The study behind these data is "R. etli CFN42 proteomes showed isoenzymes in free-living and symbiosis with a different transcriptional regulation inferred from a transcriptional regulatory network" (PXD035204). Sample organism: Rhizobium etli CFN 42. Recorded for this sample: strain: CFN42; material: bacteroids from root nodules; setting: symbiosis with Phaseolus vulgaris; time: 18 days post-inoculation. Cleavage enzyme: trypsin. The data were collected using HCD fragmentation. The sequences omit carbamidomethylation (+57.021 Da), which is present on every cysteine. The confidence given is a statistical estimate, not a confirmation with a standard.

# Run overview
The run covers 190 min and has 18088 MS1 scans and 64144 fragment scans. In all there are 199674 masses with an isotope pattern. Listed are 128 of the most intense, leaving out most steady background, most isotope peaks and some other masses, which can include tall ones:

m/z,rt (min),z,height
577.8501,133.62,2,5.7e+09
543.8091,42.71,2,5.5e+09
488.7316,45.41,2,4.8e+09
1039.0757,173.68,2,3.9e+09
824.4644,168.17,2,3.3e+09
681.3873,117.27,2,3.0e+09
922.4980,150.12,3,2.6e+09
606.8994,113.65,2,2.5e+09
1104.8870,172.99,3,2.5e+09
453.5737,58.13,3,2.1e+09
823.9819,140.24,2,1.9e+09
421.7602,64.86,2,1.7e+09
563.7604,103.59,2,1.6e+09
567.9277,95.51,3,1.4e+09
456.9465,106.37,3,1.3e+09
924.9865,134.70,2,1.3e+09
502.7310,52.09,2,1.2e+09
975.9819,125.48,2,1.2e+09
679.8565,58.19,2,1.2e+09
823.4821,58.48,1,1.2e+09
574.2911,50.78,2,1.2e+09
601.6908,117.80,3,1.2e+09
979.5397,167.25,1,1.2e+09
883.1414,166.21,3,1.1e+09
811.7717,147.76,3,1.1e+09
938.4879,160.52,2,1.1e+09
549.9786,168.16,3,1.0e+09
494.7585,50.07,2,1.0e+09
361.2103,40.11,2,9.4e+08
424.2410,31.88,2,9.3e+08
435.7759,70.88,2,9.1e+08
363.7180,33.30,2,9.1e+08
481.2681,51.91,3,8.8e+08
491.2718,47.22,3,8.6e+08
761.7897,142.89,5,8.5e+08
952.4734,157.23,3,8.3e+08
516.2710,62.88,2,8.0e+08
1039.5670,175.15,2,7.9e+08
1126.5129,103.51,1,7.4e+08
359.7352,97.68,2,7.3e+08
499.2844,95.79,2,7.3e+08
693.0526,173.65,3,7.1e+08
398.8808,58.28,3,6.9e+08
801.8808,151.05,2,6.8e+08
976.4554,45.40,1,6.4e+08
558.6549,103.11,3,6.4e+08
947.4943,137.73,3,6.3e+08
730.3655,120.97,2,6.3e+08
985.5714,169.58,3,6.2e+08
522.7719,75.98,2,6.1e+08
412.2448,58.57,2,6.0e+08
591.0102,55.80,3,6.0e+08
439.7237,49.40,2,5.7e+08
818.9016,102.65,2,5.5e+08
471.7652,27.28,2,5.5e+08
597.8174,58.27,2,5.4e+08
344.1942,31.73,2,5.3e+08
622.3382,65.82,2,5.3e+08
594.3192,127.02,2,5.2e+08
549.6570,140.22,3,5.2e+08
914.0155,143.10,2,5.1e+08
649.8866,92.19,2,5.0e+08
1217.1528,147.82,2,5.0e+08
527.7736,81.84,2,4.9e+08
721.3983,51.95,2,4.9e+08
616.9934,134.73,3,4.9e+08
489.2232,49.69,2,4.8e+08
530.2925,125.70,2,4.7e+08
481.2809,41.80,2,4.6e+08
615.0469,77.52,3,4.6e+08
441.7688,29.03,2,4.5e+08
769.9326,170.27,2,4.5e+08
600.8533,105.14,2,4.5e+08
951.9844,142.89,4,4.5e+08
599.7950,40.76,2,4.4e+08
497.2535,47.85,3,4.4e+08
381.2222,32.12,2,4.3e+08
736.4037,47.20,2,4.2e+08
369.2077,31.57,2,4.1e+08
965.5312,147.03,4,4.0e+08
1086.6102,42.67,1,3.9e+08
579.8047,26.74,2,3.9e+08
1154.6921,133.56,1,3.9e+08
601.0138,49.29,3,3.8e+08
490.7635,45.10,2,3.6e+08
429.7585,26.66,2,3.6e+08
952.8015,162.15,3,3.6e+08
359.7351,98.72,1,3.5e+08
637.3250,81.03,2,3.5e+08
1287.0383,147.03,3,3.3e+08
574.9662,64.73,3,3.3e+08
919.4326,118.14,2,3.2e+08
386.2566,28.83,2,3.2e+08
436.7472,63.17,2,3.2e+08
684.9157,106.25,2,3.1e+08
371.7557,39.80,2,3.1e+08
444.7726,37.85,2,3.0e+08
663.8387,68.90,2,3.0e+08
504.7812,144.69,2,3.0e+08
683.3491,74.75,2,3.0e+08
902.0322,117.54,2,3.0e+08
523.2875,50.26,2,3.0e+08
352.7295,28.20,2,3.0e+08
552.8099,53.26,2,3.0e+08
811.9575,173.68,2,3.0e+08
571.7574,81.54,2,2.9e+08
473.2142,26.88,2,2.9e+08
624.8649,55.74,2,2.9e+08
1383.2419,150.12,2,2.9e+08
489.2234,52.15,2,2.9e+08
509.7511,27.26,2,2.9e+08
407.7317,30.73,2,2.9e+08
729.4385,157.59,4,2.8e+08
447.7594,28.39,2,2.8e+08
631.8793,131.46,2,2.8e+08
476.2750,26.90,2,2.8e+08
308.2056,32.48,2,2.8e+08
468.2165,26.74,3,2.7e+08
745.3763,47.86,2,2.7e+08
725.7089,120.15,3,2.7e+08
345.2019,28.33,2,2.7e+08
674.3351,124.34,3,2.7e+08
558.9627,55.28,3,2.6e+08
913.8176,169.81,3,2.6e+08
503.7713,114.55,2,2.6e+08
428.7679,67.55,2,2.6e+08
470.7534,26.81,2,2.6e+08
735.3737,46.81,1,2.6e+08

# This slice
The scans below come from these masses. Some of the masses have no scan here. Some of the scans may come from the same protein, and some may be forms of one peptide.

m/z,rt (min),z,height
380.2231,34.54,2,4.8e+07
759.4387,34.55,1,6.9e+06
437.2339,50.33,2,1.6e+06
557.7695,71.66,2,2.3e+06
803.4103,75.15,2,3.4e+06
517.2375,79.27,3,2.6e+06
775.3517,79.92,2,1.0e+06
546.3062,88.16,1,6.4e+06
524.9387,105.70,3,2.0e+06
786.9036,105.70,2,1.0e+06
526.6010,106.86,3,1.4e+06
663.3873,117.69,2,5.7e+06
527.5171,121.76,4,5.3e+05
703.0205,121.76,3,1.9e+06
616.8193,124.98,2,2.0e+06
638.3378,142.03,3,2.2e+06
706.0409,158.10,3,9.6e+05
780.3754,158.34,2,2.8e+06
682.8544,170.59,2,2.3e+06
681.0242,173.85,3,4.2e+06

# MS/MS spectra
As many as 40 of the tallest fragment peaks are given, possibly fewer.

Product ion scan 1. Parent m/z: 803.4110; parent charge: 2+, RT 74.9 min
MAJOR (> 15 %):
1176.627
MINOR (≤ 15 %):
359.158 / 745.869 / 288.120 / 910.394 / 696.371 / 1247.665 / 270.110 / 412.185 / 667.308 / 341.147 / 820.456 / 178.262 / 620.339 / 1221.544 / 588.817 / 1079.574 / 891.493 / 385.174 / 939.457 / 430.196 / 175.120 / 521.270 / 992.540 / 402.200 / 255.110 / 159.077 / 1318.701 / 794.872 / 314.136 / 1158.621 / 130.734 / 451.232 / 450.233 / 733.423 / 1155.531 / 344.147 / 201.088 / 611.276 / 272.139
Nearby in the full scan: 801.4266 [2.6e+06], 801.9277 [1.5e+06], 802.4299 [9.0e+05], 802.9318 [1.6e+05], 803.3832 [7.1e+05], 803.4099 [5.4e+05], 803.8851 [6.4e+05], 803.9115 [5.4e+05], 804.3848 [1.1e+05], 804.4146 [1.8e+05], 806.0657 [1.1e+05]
Marked peaks:
175.120: y1
450.233: y4
521.270: y5
620.339: y6
733.423: y7
820.456: y8
891.493: y9
992.540: y10
1079.574: y11
1176.627: y12
588.817: y12++
1247.665: y13
1318.701: y14
159.077: b2
288.120: b3
359.158: b4
430.196: b5
1158.621: y12-H2O
270.110: b3-H2O
341.147: b4-H2O
412.185: b5-H2O
402.200: a5
201.088: EA internal
Interpretation: ASEAAPSTASIVASSTR
Chance of being right: 0.99
Other contenders: nothing close
Likely interfering peptide: DRIPVDQDSEFER (2+, m/z 803.38): b2 272.139, y3 451.232, y5 667.308, b6 696.371, y7 910.394, b8 939.457, b10 1155.531, y10 1221.544

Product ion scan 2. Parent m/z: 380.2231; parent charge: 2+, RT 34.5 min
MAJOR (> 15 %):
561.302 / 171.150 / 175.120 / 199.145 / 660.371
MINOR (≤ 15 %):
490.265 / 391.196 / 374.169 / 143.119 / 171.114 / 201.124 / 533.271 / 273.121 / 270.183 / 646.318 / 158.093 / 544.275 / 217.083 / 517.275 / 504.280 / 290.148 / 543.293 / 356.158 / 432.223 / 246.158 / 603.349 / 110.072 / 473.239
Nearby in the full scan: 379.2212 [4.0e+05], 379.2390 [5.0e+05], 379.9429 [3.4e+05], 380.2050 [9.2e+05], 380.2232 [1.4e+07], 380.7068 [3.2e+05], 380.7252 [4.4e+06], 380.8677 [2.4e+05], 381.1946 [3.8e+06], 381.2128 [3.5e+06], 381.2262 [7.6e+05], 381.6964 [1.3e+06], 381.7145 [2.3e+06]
Marked peaks:
175.120: y1
290.148: y2
391.196: y3
490.265: y4
561.302: y5
660.371: y6
199.145: b2
270.183: b3
158.093: y1-NH3
273.121: y2-NH3
374.169: y3-NH3
473.239: y4-NH3
543.293: y5-H2O
544.275: y5-NH3
171.150: a2
143.119: VA-CO internal
171.114: VA internal
201.124: VT internal
217.083: TD internal
Interpretation: VVAVTDR
Chance of being right: 0.99
Other contenders: nothing close

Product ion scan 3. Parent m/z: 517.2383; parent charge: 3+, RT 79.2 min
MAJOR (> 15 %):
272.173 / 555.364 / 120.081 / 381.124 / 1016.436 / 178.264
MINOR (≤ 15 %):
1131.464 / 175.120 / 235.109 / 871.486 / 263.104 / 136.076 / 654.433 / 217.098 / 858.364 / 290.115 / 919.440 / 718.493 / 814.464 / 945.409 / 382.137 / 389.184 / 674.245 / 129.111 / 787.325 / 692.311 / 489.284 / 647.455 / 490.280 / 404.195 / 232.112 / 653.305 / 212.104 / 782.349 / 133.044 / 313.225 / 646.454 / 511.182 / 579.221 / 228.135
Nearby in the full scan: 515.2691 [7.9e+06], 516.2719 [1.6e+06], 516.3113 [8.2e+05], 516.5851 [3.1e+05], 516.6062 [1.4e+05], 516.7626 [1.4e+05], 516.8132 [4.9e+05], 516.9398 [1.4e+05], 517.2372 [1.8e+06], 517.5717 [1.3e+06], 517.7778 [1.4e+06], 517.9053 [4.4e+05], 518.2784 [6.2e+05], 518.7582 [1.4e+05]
Marked peaks:
175.120: y1
272.173: y2
653.305: y5
782.349: y6
945.409: y7
263.104: b2
235.109: a2
382.137: HED internal
511.182: EHED internal
120.081: imm(F)
136.076: imm(Y)
Interpretation: FDGTALYEHEDPR
Chance of being right: 0.99
Other contenders: nothing close
Likely interfering peptide: YGCVPIVAR (2+, m/z 517.78): b3 381.124, y5 555.364, y6 654.433, y7 814.464, y8 871.486

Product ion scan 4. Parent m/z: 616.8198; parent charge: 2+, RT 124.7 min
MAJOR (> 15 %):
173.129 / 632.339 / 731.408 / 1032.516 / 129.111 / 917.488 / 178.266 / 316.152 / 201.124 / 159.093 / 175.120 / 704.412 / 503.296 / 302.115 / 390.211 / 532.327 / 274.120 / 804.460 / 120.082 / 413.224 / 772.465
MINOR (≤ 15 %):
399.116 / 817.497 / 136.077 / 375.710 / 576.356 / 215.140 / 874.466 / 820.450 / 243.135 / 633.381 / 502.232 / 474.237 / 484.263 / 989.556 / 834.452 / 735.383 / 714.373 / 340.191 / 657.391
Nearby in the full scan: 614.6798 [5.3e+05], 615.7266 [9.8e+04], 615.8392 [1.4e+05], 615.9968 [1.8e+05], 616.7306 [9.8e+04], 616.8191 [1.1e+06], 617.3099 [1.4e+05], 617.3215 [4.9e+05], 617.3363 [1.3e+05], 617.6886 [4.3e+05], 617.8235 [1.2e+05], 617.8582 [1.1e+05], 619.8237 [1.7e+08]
Marked peaks:
175.120: y1
390.211: y3
503.296: y4
632.339: y5
731.408: y6
917.488: y7
1032.516: y8
201.124: b2
316.152: b3
502.232: b4
173.129: a2
474.237: a4
215.140: EL-CO internal
243.135: EL internal
274.120: DW-CO internal
302.115: DW internal
159.093: imm(W)
Interpretation: SLDWVELSQR
Chance of being right: 0.99
Other contenders: nothing close

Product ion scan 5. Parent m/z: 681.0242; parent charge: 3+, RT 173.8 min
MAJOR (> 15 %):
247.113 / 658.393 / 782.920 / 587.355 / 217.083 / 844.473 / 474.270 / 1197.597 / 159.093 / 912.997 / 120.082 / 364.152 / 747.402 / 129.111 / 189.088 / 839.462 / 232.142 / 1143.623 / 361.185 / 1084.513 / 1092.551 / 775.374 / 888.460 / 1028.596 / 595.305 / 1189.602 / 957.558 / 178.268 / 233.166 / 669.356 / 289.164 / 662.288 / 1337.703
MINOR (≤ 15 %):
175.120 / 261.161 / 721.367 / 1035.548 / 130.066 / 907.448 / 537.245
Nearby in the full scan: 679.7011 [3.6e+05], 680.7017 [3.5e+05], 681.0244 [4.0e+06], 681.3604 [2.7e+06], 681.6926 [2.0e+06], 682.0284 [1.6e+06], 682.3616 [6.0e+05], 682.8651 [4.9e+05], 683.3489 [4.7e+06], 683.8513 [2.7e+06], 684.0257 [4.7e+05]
Marked peaks:
175.120: y1
232.142: y2
361.185: y3
474.270: y4
587.355: y5
658.393: y6
844.473: y7
957.558: y8
1028.596: y9
1143.623: y10
1337.703: y12
669.356: y12++
747.402: y14++
782.920: y15++
839.462: y16++
912.997: y17++
217.083: b2
364.152: b3
1084.513: b11
1197.597: b12
189.088: a2
233.166: FL-CO internal
261.161: FL internal
120.082: imm(F)
159.093: imm(W)
Interpretation: SEFLAGVGHDALWALIEGR
Chance of being right: 0.99
Other contenders: nothing close

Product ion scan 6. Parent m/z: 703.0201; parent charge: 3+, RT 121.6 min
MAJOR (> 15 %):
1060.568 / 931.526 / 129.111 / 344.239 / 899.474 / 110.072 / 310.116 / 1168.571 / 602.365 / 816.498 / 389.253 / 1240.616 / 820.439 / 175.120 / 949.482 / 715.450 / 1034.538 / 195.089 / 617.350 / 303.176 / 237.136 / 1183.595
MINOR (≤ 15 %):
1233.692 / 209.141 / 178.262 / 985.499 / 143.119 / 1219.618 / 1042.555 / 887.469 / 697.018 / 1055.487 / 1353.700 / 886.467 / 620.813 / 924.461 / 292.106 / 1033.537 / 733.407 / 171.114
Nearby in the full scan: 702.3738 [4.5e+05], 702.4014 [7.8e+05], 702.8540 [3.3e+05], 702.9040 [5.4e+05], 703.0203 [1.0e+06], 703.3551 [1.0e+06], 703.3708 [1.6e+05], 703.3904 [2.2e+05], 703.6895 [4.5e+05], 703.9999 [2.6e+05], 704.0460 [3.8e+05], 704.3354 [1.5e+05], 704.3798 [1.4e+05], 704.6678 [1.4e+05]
Marked peaks:
175.120: y1
733.407: y7
820.439: y8
949.482: y9
1183.595: y11
1240.616: y12
620.813: y12++
1353.700: y13
899.474: y17++
985.499: y19++
195.089: b2
310.116: b3
924.461: b9
292.106: b3-H2O
697.018: precursor-H2O+++
110.072: imm(H)
Interpretation: HGDPFSILGPHESGGMTIVR
Chance of being right: 0.99
Other contenders: nothing close

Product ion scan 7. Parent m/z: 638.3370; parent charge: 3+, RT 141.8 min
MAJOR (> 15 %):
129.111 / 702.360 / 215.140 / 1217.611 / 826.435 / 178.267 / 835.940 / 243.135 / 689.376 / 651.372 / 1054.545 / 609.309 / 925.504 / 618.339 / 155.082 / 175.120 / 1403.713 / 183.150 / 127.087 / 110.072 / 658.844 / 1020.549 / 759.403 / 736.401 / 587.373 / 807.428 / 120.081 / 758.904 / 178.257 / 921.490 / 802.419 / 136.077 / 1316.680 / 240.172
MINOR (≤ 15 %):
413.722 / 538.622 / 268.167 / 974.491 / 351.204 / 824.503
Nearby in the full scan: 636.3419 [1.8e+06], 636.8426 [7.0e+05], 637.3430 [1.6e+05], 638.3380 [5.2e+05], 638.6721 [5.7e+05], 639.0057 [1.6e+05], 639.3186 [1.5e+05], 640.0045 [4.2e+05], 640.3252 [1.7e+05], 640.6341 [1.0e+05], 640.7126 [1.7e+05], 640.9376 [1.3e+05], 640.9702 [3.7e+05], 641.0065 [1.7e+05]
Marked peaks:
175.120: y1
618.339: y5
689.376: y6
826.435: y7
413.722: y7++
925.504: y8
1054.545: y9
1217.611: y10
609.309: y10++
1316.680: y11
658.844: y11++
1403.713: y12
702.360: y12++
758.904: y13++
807.428: y14++
538.622: y14+++
835.940: y15++
243.135: b2
215.140: a2
127.087: GP-CO internal
155.082: GP internal
268.167: GPI internal
110.072: imm(H)
136.077: imm(Y)
759.403: y13++ isotope
Interpretation: LEGPISVYEVHAGSWLR
Chance of being right: 0.99
Other contenders: nothing close

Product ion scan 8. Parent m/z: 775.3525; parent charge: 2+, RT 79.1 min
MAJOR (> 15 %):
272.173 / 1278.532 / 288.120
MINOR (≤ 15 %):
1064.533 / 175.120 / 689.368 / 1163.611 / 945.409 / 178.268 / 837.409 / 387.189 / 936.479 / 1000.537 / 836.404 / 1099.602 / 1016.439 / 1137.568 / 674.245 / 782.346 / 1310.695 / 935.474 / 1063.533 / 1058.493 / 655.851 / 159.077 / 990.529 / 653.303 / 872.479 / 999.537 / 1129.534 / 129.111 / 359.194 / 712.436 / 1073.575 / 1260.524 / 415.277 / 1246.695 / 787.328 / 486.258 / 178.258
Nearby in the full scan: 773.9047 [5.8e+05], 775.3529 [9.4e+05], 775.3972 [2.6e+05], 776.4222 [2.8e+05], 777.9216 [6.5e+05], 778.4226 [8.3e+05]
The same neutral mass as scan 3, at another charge and at about the same time. The peaks in common include that scan's y1, y2, y5, y6 and y7.
Marked peaks:
175.120: y1
272.173: y2
653.303: y5
782.346: y6
945.409: y7
1058.493: y8
1129.534: y9
1278.532: b11
1260.524: b11-H2O
159.077: GT internal
Interpretation: FDGTALYEHEDPR
Chance of being right: 0.99
Other contenders: nothing close

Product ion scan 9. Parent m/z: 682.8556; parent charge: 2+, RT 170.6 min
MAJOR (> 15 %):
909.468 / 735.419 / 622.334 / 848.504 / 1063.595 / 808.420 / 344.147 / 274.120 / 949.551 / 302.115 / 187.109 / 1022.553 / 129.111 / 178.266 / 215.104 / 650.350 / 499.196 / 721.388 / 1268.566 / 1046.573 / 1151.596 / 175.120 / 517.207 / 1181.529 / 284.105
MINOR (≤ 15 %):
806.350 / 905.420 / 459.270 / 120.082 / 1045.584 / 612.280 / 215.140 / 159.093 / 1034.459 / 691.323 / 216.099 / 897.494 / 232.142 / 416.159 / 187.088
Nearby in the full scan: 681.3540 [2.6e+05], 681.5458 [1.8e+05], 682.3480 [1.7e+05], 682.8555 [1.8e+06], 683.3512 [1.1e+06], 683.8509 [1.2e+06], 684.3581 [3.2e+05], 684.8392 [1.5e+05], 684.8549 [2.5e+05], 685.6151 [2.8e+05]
Marked peaks:
175.120: y1
232.142: y2
459.270: y4
622.334: y5
735.419: y6
848.504: y7
949.551: y8
1063.595: y9
302.115: b2
416.159: b3
517.207: b4
1045.584: y9-H2O
1046.573: y9-NH3
284.105: b2-H2O
499.196: b4-H2O
612.280: b5-H2O
274.120: a2
215.140: TL internal
216.099: NT internal
159.093: imm(W)
Interpretation: DWNTLIYNLGR
Chance of being right: 0.99
Other contenders: nothing close

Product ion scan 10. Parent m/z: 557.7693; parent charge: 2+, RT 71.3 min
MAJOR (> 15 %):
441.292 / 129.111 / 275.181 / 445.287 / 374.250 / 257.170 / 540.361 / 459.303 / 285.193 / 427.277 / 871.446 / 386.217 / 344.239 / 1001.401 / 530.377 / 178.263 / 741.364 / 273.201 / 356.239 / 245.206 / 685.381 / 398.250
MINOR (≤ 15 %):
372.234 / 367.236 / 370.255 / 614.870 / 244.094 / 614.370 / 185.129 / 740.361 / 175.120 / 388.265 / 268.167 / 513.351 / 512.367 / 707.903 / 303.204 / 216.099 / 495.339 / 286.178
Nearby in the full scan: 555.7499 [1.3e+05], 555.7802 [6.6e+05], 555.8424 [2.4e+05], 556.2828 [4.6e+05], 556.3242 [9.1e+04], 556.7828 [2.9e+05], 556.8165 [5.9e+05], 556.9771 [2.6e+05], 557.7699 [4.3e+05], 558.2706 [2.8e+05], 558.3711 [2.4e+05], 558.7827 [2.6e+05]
Marked peaks:
175.120: y1
386.217: y3
685.381: y5
871.446: y7
244.094: b2
216.099: a2
Interpretation: NEGEWIPNR
Chance of being right: 0.90
Other contenders: nothing close

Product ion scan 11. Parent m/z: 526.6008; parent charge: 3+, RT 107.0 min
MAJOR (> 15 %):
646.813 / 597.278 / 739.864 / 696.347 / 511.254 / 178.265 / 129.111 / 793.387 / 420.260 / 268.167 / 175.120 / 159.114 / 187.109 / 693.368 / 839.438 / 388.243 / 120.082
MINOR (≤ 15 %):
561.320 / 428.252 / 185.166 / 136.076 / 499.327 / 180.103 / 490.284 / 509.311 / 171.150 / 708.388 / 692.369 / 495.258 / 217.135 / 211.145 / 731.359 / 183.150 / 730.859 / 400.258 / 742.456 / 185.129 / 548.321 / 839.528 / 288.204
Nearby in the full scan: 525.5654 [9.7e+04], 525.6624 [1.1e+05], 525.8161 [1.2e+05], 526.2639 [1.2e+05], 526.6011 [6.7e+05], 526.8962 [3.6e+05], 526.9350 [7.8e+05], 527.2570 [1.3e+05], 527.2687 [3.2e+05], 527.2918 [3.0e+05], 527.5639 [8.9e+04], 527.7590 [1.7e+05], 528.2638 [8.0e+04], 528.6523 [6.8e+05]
Marked peaks:
175.120: y1
388.243: y3
511.254: y8++
597.278: y10++
646.813: y11++
696.347: y12++
739.864: y13++
187.109: b2
730.859: y13-H2O++
268.167: b3-H2O
159.114: a2
120.082: imm(F)
731.359: y13-H2O++ isotope
Interpretation: VSVVGDFNAWDGRR
Chance of being right: 0.99
Other contenders: nothing close

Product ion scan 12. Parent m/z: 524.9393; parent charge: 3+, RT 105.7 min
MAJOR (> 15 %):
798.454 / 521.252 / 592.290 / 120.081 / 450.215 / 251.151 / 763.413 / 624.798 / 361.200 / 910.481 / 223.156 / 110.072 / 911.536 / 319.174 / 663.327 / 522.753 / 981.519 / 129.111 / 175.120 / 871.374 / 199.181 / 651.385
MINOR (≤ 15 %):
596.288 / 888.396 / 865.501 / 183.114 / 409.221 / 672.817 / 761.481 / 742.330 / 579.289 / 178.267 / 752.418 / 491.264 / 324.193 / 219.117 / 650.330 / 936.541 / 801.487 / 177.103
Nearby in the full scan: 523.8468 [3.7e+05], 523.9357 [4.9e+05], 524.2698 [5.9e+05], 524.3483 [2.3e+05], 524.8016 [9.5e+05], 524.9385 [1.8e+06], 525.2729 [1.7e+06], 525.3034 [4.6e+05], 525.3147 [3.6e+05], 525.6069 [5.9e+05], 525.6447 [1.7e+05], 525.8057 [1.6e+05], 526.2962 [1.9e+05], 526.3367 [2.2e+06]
Marked peaks:
175.120: y1
319.174: y3
450.215: y4
521.252: y5
592.290: y6
663.327: y7
409.221: b4
650.330: b7
763.413: b8
910.481: b9
981.519: b10
491.264: b10++
183.114: b2-H2O
110.072: imm(H)
120.081: imm(F)
Interpretation: SIAHPSGLFAAAMGSR
Chance of being right: 0.99
Other contenders: nothing close

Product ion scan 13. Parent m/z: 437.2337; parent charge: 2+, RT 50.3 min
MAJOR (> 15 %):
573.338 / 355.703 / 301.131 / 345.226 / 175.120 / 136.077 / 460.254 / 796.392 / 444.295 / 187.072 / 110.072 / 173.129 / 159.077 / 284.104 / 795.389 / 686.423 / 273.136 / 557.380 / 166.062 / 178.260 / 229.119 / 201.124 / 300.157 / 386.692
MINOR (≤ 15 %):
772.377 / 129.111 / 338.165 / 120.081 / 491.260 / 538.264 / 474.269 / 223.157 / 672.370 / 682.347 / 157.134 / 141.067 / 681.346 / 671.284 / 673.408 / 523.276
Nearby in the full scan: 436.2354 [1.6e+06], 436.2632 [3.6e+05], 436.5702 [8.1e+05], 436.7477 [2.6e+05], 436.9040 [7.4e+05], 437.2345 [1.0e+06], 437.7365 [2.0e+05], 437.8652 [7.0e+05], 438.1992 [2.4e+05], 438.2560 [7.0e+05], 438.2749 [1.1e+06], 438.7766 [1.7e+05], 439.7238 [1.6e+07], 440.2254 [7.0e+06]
Marked peaks:
175.120: y1
345.226: y3
460.254: y4
573.338: y5
355.703: y6++
301.131: b2
681.346: b6-H2O
273.136: a2
201.124: ID-CO internal
229.119: ID internal
110.072: imm(H)
136.077: imm(Y)
Interpretation: YHIDGLR
Chance of being right: 0.99
Other contenders: nothing close

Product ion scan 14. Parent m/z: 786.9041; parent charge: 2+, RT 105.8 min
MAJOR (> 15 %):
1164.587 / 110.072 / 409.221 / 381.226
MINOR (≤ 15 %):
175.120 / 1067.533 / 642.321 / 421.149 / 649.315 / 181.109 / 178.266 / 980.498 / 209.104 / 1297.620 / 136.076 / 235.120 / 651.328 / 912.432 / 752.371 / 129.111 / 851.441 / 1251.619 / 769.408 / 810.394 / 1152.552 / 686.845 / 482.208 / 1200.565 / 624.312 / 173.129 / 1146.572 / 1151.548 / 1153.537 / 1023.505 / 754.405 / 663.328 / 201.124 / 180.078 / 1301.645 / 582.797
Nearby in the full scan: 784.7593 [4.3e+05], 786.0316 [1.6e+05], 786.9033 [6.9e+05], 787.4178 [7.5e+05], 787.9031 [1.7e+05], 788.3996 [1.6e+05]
The same neutral mass as scan 12, in a different charge state and at about the same time. The peaks in common include scan 12's b4, y1 and y7.
Marked peaks:
175.120: y1
663.328: y7
810.394: y8
980.498: y10
1067.533: y11
1164.587: y12
582.797: y12++
1301.645: y13
651.328: y13++
686.845: y14++
201.124: b2
409.221: b4
1146.572: y12-H2O
642.321: y13-H2O++
173.129: a2
381.226: a4
181.109: AH-CO internal
209.104: AH internal
235.120: HP internal
110.072: imm(H)
Interpretation: SIAHPSGLFAAAMGSR
Chance of being right: 0.99
Other contenders: nothing close

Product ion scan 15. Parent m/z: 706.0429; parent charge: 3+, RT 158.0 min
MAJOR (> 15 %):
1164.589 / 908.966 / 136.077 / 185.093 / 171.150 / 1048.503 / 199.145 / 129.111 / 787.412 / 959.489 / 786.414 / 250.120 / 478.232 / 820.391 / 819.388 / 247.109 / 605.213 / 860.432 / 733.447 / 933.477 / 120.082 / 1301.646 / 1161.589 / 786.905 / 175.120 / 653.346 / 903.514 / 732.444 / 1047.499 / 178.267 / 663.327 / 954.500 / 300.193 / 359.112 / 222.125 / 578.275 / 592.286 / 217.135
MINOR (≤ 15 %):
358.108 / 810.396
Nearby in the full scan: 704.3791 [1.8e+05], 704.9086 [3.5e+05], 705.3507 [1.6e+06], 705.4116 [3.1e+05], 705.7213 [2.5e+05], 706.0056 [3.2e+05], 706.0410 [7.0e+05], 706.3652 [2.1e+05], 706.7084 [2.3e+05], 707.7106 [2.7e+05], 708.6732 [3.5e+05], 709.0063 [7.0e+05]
Against scan 12, the neutral mass is about 543.31 Da heavier. Shared peaks include that scan's y1, y6 and y7.
Marked peaks:
175.120: y1
592.286: y6
663.327: y7
810.396: y8
1164.589: y12
1301.646: y13
786.905: y16++
860.432: y17++
908.966: y18++
959.489: y19++
199.145: b2
300.193: b3
171.150: a2
653.346: PFSIAH internal
120.082: imm(F)
Interpretation: VVTPFSIAHPSGLFAAAMGSR
Chance of being right: 0.99
Other contenders: nothing close

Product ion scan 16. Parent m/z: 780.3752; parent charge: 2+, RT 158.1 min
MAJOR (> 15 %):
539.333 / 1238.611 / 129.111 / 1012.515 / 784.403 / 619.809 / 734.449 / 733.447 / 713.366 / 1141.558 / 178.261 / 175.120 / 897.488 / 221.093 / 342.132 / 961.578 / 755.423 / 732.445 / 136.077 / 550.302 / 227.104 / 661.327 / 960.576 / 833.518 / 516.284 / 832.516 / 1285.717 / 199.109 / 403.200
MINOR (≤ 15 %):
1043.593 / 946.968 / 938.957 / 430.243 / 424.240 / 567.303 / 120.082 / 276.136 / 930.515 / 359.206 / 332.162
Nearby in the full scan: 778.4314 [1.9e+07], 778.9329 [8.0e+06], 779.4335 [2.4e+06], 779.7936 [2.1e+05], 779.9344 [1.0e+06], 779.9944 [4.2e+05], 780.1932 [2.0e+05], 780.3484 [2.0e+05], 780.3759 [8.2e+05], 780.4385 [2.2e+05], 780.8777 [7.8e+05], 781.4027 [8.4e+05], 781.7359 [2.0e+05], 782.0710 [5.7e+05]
Marked peaks:
175.120: y1
550.302: y4
713.366: y5
784.403: y6
897.488: y7
1012.515: y8
1141.558: y9
1238.611: y10
619.809: y10++
221.093: b2
661.327: y11-H2O++
199.109: TP internal
227.104: PE internal
342.132: PED internal
120.082: imm(F)
136.077: imm(Y)
Interpretation: YGTPEDLAYFIDR
Chance of being right: 0.99
Other contenders: nothing close
Likely interfering peptide: IPAYALYIDPPLGR (2+, m/z 779.94): b5 516.284, y5 539.333, y8 930.515, y9 1043.593

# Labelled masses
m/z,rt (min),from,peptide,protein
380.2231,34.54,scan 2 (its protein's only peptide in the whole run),VVAVTDR,nuoL (rests on one peptide)
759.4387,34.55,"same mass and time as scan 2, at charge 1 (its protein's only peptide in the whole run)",VVAVTDR,nuoL (rests on one peptide)
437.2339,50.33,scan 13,YHIDGLR,glgB2
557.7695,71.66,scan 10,NEGEWIPNR,glgB2
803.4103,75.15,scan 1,ASEAAPSTASIVASSTR,glgB2
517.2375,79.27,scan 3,FDGTALYEHEDPR,glgB2 (or a close relative)
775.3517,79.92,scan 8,FDGTALYEHEDPR,glgB2 (or a close relative)
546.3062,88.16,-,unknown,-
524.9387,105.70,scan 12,SIAHPSGLFAAAMGSR,glgB2
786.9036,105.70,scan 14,SIAHPSGLFAAAMGSR,glgB2
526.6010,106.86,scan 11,VSVVGDFNAWDGRR,glgB2
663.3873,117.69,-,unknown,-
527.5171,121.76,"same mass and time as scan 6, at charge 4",HGDPFSILGPHESGGMTIVR,glgB2
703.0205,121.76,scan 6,HGDPFSILGPHESGGMTIVR,glgB2
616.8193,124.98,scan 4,SLDWVELSQR,glgB2
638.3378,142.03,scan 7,LEGPISVYEVHAGSWLR,glgB2
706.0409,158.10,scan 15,VVTPFSIAHPSGLFAAAMGSR,glgB2
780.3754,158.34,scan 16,YGTPEDLAYFIDR,glgB2
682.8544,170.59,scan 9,DWNTLIYNLGR,glgB2
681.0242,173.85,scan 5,SEFLAGVGHDALWALIEGR,glgB2

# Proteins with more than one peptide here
- Scans 1, 3, 4, 5, 6, 7, 8, 9, 10, 11, 12, 13, 14, 15 and 16: 13 peptides of 1,4-alpha-glucan branching enzyme GlgB 2 (glgB2, Q2JZ21). These scans cover residues 6-44, 63-83, 154-167, 214-230, 248-264, 270-279, 320-332, 359-371, 377-387, 405-411 and 426-434 of its 732 residues. 1 of the peptides could also come from a close relative.